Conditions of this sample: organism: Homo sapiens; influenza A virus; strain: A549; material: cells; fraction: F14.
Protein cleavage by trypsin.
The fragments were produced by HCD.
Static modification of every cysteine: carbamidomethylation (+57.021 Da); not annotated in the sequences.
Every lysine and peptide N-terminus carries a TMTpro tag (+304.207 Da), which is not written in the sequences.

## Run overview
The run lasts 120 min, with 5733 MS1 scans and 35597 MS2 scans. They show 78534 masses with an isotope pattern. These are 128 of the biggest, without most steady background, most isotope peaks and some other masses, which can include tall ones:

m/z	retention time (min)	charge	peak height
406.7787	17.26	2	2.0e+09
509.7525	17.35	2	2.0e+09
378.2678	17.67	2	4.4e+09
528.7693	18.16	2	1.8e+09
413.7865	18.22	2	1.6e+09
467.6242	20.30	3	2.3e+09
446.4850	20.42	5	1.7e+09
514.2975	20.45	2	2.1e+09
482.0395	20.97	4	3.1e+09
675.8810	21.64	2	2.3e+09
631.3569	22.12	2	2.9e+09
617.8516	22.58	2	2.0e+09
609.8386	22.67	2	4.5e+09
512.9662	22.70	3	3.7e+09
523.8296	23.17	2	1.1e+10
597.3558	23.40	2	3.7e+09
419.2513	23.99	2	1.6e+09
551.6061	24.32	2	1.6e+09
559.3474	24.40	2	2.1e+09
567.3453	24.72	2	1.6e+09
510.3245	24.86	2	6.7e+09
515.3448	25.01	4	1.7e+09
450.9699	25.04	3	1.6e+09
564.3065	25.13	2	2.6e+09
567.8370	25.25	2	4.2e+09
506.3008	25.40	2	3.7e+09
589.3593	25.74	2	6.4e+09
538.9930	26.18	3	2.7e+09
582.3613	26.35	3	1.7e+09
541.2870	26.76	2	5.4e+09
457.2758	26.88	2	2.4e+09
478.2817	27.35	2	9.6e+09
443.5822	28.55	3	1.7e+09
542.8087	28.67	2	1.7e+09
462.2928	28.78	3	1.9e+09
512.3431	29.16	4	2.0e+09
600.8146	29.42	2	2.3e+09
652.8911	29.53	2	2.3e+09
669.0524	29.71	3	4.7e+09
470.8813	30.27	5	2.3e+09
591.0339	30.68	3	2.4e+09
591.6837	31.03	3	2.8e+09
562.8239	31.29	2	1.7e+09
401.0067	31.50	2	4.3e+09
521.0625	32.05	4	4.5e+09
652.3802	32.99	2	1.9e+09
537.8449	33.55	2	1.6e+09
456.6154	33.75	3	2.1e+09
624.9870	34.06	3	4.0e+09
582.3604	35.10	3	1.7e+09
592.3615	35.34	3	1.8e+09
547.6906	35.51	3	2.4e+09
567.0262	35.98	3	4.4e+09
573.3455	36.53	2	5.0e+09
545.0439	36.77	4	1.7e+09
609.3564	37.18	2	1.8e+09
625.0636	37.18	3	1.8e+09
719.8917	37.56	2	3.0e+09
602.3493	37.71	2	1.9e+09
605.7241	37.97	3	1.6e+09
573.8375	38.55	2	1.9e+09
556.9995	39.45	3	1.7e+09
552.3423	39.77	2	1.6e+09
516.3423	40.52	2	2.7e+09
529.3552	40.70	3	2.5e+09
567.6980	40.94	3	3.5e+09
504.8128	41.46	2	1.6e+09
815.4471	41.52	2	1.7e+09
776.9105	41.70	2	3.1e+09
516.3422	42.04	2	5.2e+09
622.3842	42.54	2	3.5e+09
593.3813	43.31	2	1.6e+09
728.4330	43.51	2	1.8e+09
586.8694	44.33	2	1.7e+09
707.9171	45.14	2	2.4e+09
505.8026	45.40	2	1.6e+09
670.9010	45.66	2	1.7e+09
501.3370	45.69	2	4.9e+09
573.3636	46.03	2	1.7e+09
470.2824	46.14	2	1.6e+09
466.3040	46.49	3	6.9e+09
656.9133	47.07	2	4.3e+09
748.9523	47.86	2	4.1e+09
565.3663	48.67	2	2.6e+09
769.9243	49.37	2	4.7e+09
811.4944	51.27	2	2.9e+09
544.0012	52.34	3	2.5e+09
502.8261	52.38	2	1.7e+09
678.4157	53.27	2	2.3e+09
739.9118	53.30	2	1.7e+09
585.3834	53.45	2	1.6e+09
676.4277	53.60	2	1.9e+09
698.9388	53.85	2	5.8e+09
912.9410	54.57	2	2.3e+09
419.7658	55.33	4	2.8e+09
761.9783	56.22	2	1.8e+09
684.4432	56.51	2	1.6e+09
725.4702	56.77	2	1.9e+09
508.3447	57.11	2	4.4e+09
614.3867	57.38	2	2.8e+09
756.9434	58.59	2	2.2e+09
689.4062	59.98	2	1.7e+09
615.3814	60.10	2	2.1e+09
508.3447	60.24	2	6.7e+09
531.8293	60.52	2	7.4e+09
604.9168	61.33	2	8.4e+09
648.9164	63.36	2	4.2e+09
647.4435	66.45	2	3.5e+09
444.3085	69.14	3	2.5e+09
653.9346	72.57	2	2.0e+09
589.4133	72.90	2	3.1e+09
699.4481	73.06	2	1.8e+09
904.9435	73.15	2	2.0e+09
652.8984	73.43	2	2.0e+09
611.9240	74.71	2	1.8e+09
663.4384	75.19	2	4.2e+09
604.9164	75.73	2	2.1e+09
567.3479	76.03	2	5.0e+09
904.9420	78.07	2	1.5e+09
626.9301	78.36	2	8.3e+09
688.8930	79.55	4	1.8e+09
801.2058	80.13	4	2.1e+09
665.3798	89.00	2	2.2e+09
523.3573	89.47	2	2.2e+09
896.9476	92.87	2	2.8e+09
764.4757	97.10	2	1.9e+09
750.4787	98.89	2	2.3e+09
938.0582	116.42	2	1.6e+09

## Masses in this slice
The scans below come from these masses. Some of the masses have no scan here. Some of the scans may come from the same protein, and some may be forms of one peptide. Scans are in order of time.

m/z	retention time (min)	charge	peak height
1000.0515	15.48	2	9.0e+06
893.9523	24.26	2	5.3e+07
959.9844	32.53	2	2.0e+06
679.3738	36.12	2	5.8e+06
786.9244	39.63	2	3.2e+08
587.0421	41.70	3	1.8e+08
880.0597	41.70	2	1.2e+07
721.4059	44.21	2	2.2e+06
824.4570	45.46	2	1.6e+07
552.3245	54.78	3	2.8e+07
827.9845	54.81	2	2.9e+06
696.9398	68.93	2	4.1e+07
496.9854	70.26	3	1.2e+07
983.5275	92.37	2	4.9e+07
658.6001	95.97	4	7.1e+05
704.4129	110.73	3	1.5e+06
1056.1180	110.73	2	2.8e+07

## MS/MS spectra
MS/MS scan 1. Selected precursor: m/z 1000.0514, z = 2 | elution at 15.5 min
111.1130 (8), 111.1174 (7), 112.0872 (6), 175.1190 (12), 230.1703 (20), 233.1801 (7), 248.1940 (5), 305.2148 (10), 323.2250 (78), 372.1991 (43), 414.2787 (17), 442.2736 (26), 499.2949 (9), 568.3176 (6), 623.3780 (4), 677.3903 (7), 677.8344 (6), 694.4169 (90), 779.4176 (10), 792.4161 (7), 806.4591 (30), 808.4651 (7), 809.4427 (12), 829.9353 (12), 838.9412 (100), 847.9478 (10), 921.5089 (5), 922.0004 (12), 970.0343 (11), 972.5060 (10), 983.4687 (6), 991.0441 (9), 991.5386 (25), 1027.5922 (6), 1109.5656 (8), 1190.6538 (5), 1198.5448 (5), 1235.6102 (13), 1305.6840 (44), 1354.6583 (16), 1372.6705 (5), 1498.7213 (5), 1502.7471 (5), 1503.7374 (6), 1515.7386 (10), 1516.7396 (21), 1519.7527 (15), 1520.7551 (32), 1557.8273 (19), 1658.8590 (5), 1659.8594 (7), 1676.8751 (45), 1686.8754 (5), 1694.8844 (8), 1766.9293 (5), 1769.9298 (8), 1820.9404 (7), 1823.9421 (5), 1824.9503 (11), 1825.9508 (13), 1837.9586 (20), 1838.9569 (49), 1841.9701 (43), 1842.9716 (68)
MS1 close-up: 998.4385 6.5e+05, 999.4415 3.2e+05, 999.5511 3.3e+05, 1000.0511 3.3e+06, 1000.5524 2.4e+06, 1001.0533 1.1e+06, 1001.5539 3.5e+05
Assigned peaks: no assignments
Peptide: no peptide assigned

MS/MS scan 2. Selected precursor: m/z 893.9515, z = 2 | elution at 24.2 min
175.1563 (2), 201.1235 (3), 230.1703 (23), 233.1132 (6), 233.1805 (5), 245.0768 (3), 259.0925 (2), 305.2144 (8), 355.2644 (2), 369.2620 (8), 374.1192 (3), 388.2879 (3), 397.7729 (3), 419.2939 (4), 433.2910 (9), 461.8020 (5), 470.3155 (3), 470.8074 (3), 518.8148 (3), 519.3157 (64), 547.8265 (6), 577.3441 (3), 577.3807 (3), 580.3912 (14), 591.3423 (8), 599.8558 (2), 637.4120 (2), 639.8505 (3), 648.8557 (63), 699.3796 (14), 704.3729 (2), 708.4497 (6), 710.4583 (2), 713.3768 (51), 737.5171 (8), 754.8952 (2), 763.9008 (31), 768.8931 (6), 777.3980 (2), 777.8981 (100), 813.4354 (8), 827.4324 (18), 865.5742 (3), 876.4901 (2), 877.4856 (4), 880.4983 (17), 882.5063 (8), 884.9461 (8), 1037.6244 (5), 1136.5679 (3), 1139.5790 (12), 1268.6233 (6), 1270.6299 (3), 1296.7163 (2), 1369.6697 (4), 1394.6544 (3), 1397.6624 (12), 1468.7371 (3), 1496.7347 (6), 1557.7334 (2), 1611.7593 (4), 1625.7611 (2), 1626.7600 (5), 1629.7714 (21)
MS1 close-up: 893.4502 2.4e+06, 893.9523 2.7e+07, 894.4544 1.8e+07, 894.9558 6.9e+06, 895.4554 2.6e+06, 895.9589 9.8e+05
Assigned peaks:
233.1132  y2
245.0768  internal-DE
259.0925  internal-EE
305.2144  cleaved tag
374.1192  internal-DEE
547.8265  b6++
591.3423  b7++
639.8505  b8-H2O++
648.8557  b8++
704.3729  b9-H2O++
713.3768  b9++
737.5171  b1
768.8931  b10-H2O++
777.8981  b10++
827.4324  b11++
865.5742  b3
884.9461  parent-H2O++
1037.6244  b5
Peptide: KGAGDGSDEEVD
Confidence: confident, 99%
Source protein: Myosin-9 (MYH9, P35579)

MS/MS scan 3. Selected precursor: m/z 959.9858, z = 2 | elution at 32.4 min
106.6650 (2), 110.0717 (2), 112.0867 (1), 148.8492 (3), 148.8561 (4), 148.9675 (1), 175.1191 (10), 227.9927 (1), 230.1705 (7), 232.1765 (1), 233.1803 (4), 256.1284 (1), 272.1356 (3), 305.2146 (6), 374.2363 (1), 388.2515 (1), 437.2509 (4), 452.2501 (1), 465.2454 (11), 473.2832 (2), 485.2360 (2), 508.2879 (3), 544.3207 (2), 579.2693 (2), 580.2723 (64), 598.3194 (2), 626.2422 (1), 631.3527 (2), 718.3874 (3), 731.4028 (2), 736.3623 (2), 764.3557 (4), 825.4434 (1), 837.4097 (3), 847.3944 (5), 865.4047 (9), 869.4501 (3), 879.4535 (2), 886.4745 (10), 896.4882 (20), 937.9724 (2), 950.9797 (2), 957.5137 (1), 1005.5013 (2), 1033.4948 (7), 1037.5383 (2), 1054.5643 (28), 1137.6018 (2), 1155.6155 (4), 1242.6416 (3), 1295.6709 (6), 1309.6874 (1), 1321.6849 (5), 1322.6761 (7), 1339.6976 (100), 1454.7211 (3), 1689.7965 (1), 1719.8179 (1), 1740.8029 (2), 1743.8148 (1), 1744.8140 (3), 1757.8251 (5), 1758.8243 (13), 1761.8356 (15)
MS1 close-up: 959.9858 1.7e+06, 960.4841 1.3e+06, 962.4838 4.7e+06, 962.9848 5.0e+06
Assigned peaks:
112.0867  Imm-R-NH3
175.1191  y1
256.1284  internal-PAS
272.1356  y2-NH3
305.2146  cleaved tag
437.2509  a1
465.2454  b1
473.2832  y4
485.2360  internal-PASSAA
544.3207  y5
580.2723  b2
631.3527  y6
718.3874  y7
736.3623  a4
764.3557  b4
837.4097  a5
847.3944  b5-H2O
865.4047  b5
869.4501  y9-NH3
886.4745  y9
950.9797  parent-H2O++
957.5137  y10
1005.5013  a7
1033.4948  b7
1037.5383  y11-NH3
1054.5643  y11
1137.6018  y12-H2O
1155.6155  y12
1242.6416  y13
1321.6849  y14-H2O
1322.6761  y14-NH3
1339.6976  y14
1454.7211  y15
Peptide: CDPSTPAPASSAALNR
Confidence: confident, 99%
Source protein: mRNA-decapping enzyme 1B (DCP1B, Q8IZD4)

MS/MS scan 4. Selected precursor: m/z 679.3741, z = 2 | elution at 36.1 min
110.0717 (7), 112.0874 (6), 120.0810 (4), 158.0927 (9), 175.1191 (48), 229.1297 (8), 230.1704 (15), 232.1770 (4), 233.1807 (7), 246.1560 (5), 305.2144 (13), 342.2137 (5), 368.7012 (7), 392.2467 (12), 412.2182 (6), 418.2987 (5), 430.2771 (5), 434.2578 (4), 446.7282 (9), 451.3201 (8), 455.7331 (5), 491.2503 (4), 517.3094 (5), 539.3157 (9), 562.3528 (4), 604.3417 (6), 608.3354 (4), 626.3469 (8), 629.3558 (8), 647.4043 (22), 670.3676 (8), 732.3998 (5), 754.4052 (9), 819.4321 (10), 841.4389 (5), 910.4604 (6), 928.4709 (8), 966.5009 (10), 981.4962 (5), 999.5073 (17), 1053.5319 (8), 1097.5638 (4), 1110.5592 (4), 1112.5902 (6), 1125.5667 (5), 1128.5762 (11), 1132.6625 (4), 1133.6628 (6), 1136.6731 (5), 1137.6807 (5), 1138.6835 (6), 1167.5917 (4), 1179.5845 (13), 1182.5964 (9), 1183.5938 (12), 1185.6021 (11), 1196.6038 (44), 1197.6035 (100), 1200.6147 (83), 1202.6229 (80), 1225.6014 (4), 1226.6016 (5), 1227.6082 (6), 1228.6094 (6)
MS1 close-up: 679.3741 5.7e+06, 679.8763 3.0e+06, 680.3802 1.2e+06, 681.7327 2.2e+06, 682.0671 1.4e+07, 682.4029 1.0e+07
Assigned peaks:
112.0874  Imm-R-NH3
120.0810  Imm-F
158.0927  y1-NH3
175.1191  y1
229.1297  y2-NH3
246.1560  y2
305.2144  cleaved tag
342.2137  y3-NH3
392.2467  b1
430.2771  y4
517.3094  y5
539.3157  b2
604.3417  y6
608.3354  b3-H2O
626.3469  b3
670.3676  parent-H2O++
732.3998  y7
754.4052  b4
819.4321  y8
841.4389  b5
910.4604  b6-H2O
928.4709  b6
966.5009  y9
981.4962  b7-H2O
999.5073  b7
1112.5902  b8
Peptide: SFSQSSALAR
Confidence: confident, 99%
Source protein: Zinc finger protein 316 (ZNF316, A6NFI3)

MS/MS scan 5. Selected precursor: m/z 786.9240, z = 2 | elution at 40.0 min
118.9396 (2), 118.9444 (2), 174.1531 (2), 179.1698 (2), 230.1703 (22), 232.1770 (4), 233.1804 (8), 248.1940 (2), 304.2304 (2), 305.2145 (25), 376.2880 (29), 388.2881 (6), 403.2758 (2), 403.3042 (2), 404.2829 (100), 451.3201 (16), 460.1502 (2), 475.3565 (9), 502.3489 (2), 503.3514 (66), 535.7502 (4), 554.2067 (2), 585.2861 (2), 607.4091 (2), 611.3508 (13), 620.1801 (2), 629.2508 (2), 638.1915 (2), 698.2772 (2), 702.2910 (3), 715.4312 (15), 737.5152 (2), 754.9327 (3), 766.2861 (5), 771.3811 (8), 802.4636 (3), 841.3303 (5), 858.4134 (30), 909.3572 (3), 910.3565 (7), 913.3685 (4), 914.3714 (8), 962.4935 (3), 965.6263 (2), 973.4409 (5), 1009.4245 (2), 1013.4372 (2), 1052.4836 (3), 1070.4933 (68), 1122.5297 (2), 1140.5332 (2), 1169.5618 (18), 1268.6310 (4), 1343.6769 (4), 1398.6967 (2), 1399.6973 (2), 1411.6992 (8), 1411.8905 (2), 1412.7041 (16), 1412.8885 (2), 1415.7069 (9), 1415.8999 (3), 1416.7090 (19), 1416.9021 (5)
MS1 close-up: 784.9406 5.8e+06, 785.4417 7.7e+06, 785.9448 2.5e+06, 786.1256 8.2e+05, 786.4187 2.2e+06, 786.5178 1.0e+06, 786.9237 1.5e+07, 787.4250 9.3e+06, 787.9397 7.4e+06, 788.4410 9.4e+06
Assigned peaks:
305.2145  cleaved tag
376.2880  a1
404.2829  b1
451.3201  y1
460.1502  internal-PDSC
475.3565  a2
503.3514  b2
535.7502  y6++
585.2861  y7++
611.3508  y2
620.1801  internal-PDSCC
715.4312  b4
771.3811  y3
802.4636  b5
858.4134  y4
962.4935  b6
973.4409  y5
1052.4836  y6-H2O
1070.4933  y6
1122.5297  b7
1169.5618  y7
Peptide: VVPDSCCK
Confidence: confident, 99%
Source protein: CD151 antigen (CD151, P48509)

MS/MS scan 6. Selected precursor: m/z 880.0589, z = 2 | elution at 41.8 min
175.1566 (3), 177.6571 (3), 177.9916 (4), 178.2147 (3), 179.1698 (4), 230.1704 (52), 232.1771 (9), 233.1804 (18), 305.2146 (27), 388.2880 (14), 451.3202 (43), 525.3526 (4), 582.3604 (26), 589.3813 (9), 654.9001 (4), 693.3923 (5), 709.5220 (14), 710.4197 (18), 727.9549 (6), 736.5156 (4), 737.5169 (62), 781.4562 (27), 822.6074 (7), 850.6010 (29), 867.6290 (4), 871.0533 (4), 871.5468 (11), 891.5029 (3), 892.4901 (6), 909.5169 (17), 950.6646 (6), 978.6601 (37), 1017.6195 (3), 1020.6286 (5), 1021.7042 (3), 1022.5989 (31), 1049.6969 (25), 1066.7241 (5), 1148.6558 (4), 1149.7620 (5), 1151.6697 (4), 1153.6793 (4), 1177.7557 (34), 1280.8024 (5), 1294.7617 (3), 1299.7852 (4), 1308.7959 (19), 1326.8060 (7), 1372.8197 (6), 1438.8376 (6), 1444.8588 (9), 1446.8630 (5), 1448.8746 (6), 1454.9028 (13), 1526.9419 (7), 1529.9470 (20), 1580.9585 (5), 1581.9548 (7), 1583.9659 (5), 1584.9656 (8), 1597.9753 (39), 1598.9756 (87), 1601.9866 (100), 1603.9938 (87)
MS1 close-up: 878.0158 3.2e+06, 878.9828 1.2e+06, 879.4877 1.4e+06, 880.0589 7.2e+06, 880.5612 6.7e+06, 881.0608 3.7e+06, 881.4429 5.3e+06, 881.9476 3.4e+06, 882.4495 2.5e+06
Assigned peaks:
305.2146  cleaved tag
451.3202  y1
525.3526  b4++
582.3604  y2
589.3813  b5++
654.9001  b6++
693.3923  y3-NH3
709.5220  a1
710.4197  y3
737.5169  b1
781.4562  y4
822.6074  a2
850.6010  b2
871.0533  parent-H2O++
871.5468  parent-NH3++
892.4901  y5-NH3
909.5169  y5
950.6646  a3
978.6601  b3
1021.7042  a4
1022.5989  y6
1049.6969  b4
1149.7620  a5
1177.7557  b5
1280.8024  a6
1308.7959  b6
Peptide: KLQAQMK
Confidence: confident, 99%
Source protein: Myosin-9 (MYH9, P35579) (or a close relative)

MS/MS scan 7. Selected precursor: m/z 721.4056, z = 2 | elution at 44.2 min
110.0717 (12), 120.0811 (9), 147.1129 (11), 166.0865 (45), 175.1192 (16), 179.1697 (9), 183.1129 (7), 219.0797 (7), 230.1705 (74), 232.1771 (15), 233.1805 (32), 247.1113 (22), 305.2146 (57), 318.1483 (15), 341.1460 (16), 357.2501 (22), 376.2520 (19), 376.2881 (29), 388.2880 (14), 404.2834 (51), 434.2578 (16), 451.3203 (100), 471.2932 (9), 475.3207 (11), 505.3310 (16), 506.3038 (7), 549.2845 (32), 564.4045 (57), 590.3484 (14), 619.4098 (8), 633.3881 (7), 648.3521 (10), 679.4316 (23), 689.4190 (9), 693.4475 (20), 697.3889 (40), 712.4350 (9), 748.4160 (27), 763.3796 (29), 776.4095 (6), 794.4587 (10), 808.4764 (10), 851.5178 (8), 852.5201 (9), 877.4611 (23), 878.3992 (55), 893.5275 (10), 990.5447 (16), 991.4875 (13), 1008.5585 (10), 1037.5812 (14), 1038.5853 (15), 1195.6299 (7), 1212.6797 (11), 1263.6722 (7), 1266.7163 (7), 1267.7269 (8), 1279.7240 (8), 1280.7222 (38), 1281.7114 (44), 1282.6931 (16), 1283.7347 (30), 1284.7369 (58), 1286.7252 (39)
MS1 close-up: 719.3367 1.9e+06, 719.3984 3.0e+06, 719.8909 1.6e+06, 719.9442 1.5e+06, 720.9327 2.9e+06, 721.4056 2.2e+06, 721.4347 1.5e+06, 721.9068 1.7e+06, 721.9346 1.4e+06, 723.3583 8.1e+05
Assigned peaks:
305.2146  cleaved tag
434.2578  b1
451.3203  y1
549.2845  b2
564.4045  y2
648.3521  b3
679.4316  y3
763.3796  b4
794.4587  y4
878.3992  b5
893.5275  y5
990.5447  y6-H2O
991.4875  b6
1008.5585  y6
Peptide: EDVDDIK
Confidence: confident, 99%
Source protein: Synaptosomal-associated protein 47 (SNAP47, Q5SQN1)
Apparently also in the isolation window: VTQDELK (2+), giving b2 505.3310, b3 633.3881, y3 693.4475, b4 748.4160, y4 808.4764, b5 877.4611, y6 1037.5812

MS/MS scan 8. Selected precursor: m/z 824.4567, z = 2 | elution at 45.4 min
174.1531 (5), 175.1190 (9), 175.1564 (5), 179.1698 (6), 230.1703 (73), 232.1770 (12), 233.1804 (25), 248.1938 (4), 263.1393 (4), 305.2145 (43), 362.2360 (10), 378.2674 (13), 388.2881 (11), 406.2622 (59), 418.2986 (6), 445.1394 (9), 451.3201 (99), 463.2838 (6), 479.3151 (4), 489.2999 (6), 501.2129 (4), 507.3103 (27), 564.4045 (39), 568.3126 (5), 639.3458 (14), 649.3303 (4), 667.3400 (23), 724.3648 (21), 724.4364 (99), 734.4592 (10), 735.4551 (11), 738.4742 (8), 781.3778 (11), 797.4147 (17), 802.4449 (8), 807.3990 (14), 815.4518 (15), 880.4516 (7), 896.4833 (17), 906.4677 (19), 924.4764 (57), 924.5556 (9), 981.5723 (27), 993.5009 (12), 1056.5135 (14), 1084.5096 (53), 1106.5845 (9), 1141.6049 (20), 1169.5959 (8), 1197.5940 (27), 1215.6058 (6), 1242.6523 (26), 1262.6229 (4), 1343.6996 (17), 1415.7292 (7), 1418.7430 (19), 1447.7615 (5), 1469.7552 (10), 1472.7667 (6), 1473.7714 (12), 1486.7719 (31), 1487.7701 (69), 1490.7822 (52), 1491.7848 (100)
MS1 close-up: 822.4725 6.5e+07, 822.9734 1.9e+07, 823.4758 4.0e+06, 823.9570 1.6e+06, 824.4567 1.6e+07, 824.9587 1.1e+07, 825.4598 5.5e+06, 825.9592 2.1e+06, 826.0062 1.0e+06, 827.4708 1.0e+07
Assigned peaks:
305.2145  cleaved tag
378.2674  a1
406.2622  b1
451.3201  y1
479.3151  a2
489.2999  b2-H2O
507.3103  b2
564.4045  y2
639.3458  a3
649.3303  b3-H2O
667.3400  b3
724.3648  b4
724.4364  y3
807.3990  b5-H2O
815.4518  parent-H2O++
896.4833  a6
906.4677  b6-H2O
924.4764  b6
924.5556  y5
981.5723  y6
1056.5135  a7
1084.5096  b7
1141.6049  y7
1169.5959  a8
1197.5940  b8
1242.6523  y8
Peptide: TTCGTVCLK
Confidence: confident, 99%
Source protein: CD151 antigen (CD151, P48509)

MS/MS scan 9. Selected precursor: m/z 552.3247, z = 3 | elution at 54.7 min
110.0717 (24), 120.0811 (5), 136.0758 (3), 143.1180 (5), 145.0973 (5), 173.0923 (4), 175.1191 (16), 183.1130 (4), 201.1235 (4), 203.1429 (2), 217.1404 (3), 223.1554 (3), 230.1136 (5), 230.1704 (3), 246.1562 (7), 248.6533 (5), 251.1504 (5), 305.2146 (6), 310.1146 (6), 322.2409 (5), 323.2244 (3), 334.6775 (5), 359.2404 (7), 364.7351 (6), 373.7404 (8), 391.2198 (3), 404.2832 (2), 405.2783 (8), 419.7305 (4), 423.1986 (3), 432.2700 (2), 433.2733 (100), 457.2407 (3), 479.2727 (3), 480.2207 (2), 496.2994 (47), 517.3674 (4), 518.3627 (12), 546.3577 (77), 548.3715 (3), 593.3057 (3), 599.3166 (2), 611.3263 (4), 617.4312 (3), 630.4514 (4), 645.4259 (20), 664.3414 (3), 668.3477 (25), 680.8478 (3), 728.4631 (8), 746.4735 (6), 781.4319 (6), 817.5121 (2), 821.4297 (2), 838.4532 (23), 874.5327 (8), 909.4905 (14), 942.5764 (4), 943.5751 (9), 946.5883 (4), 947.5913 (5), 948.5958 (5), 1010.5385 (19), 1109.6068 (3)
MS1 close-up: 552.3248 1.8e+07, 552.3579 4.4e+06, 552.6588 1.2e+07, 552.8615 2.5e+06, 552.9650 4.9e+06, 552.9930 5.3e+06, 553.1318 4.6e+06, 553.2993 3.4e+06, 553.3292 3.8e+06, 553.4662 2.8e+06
Assigned peaks:
110.0717  Imm-H
145.0973  internal-TA-CO
173.0923  internal-TA
175.1191  y1
183.1130  internal-VT-H2O
201.1235  internal-VT
223.1554  internal-HL-CO
230.1136  internal-TAG
246.1562  y2
248.6533  y4++
251.1504  internal-HL
305.2146  cleaved tag
310.1146  internal-GDH
334.6775  y6++
359.2404  y3
391.2198  y7++
405.2783  a1
419.7305  y8++
423.1986  internal-LGDH
433.2733  b1
479.2727  y4-NH3
496.2994  y4
518.3627  a2
546.3577  b2
611.3263  y5
617.4312  a3
645.4259  b3
668.3477  y6
728.4631  b4-H2O
746.4735  b4
781.4319  y7
817.5121  b5
821.4297  y8-NH3
838.4532  y8
874.5327  b6
909.4905  y9
1010.5385  y10
1109.6068  y11
Peptide: QIVTAGLGDHLAR
Confidence: confident, 99%
Source protein: Probable ATP-dependent RNA helicase DHX37 (DHX37, Q8IY37)

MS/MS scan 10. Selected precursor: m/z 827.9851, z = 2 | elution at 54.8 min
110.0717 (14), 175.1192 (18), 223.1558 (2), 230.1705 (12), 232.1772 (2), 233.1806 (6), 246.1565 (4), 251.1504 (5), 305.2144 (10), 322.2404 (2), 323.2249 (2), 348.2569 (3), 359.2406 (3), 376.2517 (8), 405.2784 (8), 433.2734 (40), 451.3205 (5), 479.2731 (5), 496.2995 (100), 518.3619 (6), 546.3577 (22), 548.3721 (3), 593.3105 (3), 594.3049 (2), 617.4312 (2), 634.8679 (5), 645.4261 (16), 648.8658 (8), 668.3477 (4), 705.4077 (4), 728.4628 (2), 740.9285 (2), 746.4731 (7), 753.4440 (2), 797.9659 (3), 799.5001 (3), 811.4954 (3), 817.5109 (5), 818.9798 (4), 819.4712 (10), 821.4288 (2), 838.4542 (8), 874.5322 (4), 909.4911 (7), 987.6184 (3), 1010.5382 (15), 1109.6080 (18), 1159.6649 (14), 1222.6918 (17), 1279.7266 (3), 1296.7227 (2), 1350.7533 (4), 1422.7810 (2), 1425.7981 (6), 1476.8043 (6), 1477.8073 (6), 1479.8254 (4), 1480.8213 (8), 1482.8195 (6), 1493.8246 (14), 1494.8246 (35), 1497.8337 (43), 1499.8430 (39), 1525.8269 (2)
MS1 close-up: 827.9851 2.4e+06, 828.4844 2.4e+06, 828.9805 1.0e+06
Same neutral mass as scan 9, in a different charge state and at about the same time. Shared peaks include that scan's y2, y3, y4, y6, y8, y9, y10 and y11.
Assigned peaks:
110.0717  Imm-H
175.1192  y1
223.1558  internal-HL-CO
246.1565  y2
251.1504  internal-HL
305.2144  cleaved tag
359.2406  y3
405.2784  a1
433.2734  b1
479.2731  y4-NH3
496.2995  y4
518.3619  a2
546.3577  b2
593.3105  y5-H2O
594.3049  y5-NH3
617.4312  a3
645.4261  b3
648.8658  b10++
668.3477  y6
705.4077  b11++
728.4628  b4-H2O
740.9285  b12++
746.4731  b4
799.5001  b5-H2O
817.5109  b5
818.9798  parent-H2O++
819.4712  parent-NH3++
821.4288  y8-NH3
838.4542  y8
874.5322  b6
909.4911  y9
987.6184  b7
1010.5382  y10
1109.6080  y11
1159.6649  b9
1222.6918  y12
1296.7227  b10
Peptide: QIVTAGLGDHLAR
Confidence: confident, 99%
Source protein: Probable ATP-dependent RNA helicase DHX37 (DHX37, Q8IY37)

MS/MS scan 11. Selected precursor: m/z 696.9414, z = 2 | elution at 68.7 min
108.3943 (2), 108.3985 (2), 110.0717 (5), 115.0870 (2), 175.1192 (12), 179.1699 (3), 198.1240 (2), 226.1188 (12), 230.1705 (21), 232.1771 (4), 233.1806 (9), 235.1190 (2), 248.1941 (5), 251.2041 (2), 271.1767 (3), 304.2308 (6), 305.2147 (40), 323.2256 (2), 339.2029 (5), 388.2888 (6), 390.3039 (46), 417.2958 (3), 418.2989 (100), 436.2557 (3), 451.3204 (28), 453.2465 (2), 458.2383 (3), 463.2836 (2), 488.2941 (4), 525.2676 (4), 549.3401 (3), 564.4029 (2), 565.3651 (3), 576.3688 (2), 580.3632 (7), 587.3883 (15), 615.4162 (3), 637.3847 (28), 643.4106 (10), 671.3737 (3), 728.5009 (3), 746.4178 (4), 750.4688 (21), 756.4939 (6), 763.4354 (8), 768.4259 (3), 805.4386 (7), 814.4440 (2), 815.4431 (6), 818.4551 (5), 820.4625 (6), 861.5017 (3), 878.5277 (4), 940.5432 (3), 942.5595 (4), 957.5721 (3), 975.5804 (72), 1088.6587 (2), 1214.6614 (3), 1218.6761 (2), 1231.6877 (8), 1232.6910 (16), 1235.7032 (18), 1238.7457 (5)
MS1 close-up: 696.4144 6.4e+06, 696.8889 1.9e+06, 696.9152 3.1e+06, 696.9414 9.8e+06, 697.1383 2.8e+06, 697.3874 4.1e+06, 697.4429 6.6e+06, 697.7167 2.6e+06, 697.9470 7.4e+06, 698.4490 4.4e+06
Assigned peaks:
198.1240  internal-PQ-CO
226.1188  internal-PQ
305.2147  cleaved tag
339.2029  internal-PQL
390.3039  a1
418.2989  b1
451.3204  y1
488.2941  y6++
525.2676  internal-PQLGE
580.3632  y2
615.4162  a3
637.3847  y3
643.4106  b3
728.5009  a4
750.4688  y4
756.4939  b4
861.5017  y5-NH3
878.5277  y5
942.5595  b6
957.5721  y6-H2O
975.5804  y6
Peptide: LPQLGEK
Confidence: confident, 99%
Source protein: Cell cycle and apoptosis regulator protein 2 (CCAR2, Q8N163)

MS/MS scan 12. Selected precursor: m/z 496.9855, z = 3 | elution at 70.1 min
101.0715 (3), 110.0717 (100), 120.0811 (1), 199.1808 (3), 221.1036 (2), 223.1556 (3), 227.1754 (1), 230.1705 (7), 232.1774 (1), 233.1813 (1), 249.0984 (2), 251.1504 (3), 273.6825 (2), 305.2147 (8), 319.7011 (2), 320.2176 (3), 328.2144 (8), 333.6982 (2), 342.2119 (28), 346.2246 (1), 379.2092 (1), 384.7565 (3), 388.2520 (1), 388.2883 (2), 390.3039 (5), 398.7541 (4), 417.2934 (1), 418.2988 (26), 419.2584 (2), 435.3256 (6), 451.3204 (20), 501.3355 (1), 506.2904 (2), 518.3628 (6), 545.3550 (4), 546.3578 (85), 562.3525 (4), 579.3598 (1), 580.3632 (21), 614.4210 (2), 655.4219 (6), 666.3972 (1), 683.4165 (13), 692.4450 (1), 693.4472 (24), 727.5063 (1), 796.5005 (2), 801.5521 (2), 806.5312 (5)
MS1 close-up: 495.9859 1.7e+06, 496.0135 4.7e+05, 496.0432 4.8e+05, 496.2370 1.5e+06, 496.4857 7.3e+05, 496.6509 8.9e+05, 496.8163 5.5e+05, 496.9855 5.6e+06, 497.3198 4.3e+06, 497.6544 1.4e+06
Assigned peaks:
101.0715  Imm-Q
110.0717  Imm-H
199.1808  internal-LL-CO
223.1556  internal-HL-CO
227.1754  internal-LL
251.1504  internal-HL
305.2147  cleaved tag
333.6982  b3-NH3++
342.2119  b3++
379.2092  internal-QHL
390.3039  a1
398.7541  b4++
418.2988  b1
451.3204  y1
518.3628  a2
546.3578  b2
562.3525  y2-H2O
580.3632  y2
655.4219  a3
683.4165  b3
693.4472  y3
796.5005  b4
806.5312  y4
Peptide: LQHLLEK
Confidence: confident, 99%
Source protein: Lymphoid-specific helicase (HELLS, Q9NRZ9)

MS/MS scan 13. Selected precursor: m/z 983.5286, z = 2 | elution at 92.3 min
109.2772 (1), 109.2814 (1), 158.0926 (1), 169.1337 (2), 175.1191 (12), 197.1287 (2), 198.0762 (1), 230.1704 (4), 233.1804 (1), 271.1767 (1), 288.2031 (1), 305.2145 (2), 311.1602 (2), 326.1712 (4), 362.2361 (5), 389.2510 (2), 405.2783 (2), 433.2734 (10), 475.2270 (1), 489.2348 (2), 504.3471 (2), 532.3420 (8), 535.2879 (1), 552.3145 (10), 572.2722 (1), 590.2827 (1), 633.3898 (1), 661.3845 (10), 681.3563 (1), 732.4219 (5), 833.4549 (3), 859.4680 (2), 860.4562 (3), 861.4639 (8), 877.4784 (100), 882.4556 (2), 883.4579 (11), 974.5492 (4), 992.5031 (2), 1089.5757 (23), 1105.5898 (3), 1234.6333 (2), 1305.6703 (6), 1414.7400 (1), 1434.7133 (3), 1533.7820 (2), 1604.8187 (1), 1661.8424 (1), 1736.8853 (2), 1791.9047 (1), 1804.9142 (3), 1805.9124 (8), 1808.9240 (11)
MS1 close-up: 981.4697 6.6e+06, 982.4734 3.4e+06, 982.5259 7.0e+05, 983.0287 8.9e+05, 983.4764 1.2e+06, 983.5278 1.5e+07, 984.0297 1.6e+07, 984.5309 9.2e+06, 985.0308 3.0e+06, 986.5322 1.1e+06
Assigned peaks:
158.0926  y1-NH3
169.1337  internal-PV-CO
175.1191  y1
197.1287  internal-PV
271.1767  y2-NH3
288.2031  y2
305.2145  cleaved tag
326.1712  internal-LDP
362.2361  b1
389.2510  y3
405.2783  a2
433.2734  b2
489.2348  internal-PVEY
504.3471  a3
532.3420  b3
535.2879  y4-NH3
552.3145  y4
590.2827  internal-PVEYT
633.3898  a4
661.3845  b4
681.3563  y5
732.4219  b5
859.4680  y7-H2O
860.4562  y7-NH3
861.4639  b6
877.4784  y7
974.5492  b7
992.5031  y8
1089.5757  b8
1105.5898  y9
1234.6333  y10
1305.6703  y11
1414.7400  b11
1434.7133  y12
1533.7820  y13
1604.8187  y14
Peptide: GAVEAELDPVEYTLR
Confidence: confident, 99%
Source protein: Ribonuclease P protein subunit p20 (POP7, O75817)

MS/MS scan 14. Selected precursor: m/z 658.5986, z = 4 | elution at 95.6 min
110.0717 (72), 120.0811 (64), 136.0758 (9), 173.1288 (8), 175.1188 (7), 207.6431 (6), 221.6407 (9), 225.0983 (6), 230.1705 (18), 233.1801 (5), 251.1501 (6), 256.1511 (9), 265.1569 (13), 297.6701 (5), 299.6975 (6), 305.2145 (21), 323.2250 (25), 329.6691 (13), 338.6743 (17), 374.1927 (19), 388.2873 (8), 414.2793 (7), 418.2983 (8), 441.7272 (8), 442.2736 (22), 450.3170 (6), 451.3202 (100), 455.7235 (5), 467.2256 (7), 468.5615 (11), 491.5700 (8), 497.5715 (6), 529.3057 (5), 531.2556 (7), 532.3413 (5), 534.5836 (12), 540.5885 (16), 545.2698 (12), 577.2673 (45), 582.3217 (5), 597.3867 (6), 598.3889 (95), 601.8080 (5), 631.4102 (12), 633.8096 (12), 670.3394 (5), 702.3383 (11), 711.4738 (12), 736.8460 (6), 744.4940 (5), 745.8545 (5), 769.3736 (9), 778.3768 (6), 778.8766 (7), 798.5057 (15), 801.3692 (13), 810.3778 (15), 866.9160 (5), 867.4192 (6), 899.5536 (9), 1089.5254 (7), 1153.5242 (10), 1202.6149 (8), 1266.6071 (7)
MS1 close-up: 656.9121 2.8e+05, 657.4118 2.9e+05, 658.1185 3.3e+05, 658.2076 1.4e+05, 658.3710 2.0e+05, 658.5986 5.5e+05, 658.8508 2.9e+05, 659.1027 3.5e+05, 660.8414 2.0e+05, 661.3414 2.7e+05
Assigned peaks:
110.0717  Imm-H
120.0811  Imm-F
136.0758  Imm-Y
221.6407  b1++
225.0983  internal-HS
251.1501  internal-LH
256.1511  b2-H2O++
265.1569  b2++
299.6975  y2++
305.2145  cleaved tag
329.6691  b3-H2O++
338.6743  b3++
374.1927  b4++
414.2793  a1
442.2736  b1
451.3202  y1
455.7235  b5++
467.2256  internal-LHSE
468.5615  b9+++
497.5715  b10+++
529.3057  b2
540.5885  b11+++
577.2673  b7++
598.3889  y2
633.8096  b8++
702.3383  b9++
711.4738  y3
736.8460  b10-H2O++
745.8545  b10++
798.5057  y4
801.3692  b11-H2O++
810.3778  b11++
866.9160  b12++
867.4192  b12++ isotope
899.5536  y5
1089.5254  b7-CH4SO
1153.5242  b7
1202.6149  b8-CH4SO
1266.6071  b8
Peptide: HSM[Oxidation]AYQDLHSEITSLFK
Confidence: confident, 99%
Source protein: Mucin-13 (MUC13, Q9H3R2)

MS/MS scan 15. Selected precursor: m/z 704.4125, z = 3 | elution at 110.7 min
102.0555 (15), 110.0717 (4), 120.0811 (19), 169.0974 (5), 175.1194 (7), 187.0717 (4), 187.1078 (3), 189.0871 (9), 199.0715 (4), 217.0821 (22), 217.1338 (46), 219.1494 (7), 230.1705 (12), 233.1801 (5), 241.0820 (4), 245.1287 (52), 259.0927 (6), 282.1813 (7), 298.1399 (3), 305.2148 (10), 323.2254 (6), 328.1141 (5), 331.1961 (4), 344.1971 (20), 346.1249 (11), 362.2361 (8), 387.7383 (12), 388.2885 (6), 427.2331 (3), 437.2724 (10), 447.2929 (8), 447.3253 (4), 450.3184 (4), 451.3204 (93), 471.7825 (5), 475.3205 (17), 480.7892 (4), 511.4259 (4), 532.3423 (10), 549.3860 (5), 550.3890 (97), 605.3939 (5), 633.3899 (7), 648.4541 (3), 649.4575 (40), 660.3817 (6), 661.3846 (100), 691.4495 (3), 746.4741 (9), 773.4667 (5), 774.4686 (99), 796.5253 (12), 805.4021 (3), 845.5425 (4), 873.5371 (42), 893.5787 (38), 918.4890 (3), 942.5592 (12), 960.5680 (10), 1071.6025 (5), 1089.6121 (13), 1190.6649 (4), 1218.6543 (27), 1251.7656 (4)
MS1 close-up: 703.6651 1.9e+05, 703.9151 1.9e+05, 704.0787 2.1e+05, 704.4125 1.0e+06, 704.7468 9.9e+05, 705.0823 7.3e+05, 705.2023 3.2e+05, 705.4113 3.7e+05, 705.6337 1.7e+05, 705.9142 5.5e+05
Assigned peaks:
102.0555  Imm-E
120.0811  Imm-F
169.0974  internal-VS-H2O
187.0717  internal-GE
187.1078  internal-VS
189.0871  internal-SE-CO
199.0715  internal-SE-H2O
217.0821  internal-SE
217.1338  internal-PF-CO
241.0820  internal-EE-H2O
245.1287  internal-PF
259.0927  internal-EE
305.2148  cleaved tag
328.1141  internal-SEE-H2O
344.1971  internal-PFV
346.1249  internal-SEE
362.2361  b1
447.2929  y5++
447.3253  a2
451.3204  y1
475.3205  b2
532.3423  b3
550.3890  y2
633.3899  a4
649.4575  y3
660.3817  y9-H2O++
661.3846  b4
746.4741  a5
774.4686  b5
796.5253  y4
845.5425  a6
873.5371  b6
893.5787  y5
942.5592  b7-H2O
960.5680  b7
1071.6025  b8-H2O
1089.6121  b8
1190.6649  a9
1218.6543  b9
Peptide: GIGELVSEEPFVVK
Confidence: confident, 99%
Source protein: Exonuclease 3'-5' domain-containing protein 2 (EXD2, Q9NVH0)

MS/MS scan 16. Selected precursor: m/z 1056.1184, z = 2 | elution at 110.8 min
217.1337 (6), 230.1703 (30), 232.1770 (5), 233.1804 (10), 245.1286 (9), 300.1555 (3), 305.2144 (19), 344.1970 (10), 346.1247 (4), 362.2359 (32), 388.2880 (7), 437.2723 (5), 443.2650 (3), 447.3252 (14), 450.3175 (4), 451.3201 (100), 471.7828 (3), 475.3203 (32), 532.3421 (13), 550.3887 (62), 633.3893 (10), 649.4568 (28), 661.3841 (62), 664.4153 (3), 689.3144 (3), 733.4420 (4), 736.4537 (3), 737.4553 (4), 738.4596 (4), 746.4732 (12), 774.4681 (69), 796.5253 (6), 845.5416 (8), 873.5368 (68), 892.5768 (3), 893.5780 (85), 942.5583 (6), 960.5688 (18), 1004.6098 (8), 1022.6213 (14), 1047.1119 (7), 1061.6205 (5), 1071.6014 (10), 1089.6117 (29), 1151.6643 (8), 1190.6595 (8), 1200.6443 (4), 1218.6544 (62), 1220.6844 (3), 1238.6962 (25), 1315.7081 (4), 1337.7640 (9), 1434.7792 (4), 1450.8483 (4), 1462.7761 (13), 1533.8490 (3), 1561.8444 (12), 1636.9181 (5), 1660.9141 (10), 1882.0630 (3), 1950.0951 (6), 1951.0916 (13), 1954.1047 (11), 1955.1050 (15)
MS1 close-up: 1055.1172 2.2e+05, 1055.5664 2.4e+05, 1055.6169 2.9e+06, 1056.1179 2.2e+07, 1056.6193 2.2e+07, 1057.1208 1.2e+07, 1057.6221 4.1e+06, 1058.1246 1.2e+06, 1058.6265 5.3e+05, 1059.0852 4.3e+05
The same neutral mass as scan 15, in a different charge state and at about the same time. The peaks in common include that scan's b7, b8, b9, y1, y2, y3, y4 and y5.
Assigned peaks:
217.1337  internal-PF-CO
245.1286  internal-PF
300.1555  internal-IGE
305.2144  cleaved tag
344.1970  internal-PFV
346.1247  internal-SEE
362.2359  b1
443.2650  internal-PFVV
447.3252  a2
451.3201  y1
475.3203  b2
532.3421  b3
550.3887  y2
633.3893  a4
649.4568  y3
661.3841  b4
746.4732  a5
774.4681  b5
796.5253  y4
845.5416  a6
873.5368  b6
893.5780  y5
942.5583  b7-H2O
960.5688  b7
1004.6098  y6-H2O
1022.6213  y6
1047.1119  parent-H2O++
1061.6205  a8
1071.6014  b8-H2O
1089.6117  b8
1151.6643  y7
1190.6595  a9
1200.6443  b9-H2O
1218.6544  b9
1220.6844  y8-H2O
1238.6962  y8
1315.7081  b10
1337.7640  y9
1434.7792  a11
1450.8483  y10
1462.7761  b11
1533.8490  a12
1561.8444  b12
1636.9181  y12
1660.9141  b13
Peptide: GIGELVSEEPFVVK
Confidence: confident, 99%
Source protein: Exonuclease 3'-5' domain-containing protein 2 (EXD2, Q9NVH0)

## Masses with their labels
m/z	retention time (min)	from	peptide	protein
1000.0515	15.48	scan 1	unknown	-
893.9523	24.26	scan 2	KGAGDGSDEEVD	MYH9
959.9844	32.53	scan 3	CDPSTPAPASSAALNR	DCP1B
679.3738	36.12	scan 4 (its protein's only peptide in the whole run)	SFSQSSALAR	ZNF316 (rests on one peptide)
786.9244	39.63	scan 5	VVPDSCCK	CD151
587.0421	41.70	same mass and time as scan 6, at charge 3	KLQAQMK	MYH9 (or a close relative)
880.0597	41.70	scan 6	KLQAQMK	MYH9 (or a close relative)
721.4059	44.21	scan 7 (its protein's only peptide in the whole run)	EDVDDIK	SNAP47 (rests on one peptide)
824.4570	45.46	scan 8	TTCGTVCLK	CD151
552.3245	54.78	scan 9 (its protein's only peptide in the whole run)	QIVTAGLGDHLAR	DHX37 (rests on one peptide)
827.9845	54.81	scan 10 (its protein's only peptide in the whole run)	QIVTAGLGDHLAR	DHX37 (rests on one peptide)
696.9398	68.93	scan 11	LPQLGEK	CCAR2
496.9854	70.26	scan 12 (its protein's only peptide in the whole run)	LQHLLEK	HELLS (rests on one peptide)
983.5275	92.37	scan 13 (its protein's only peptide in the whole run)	GAVEAELDPVEYTLR	POP7 (rests on one peptide)
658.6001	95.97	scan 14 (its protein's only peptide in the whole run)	HSM[Oxidation]AYQDLHSEITSLFK	MUC13 (rests on one peptide)
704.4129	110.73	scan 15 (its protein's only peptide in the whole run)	GIGELVSEEPFVVK	EXD2 (rests on one peptide)
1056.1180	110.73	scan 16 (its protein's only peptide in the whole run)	GIGELVSEEPFVVK	EXD2 (rests on one peptide)

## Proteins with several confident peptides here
- Scans 2 and 6: 2 peptides of Myosin-9 (MYH9, P35579). These scans cover residues 1642-1648 and 1937-1948 of its 1960 residues. 1 of the peptides could also come from a close relative.
- Scans 5 and 8: 2 peptides of CD151 antigen (CD151, P48509). These scans cover residues 9-17 and 179-186 of its 253 residues.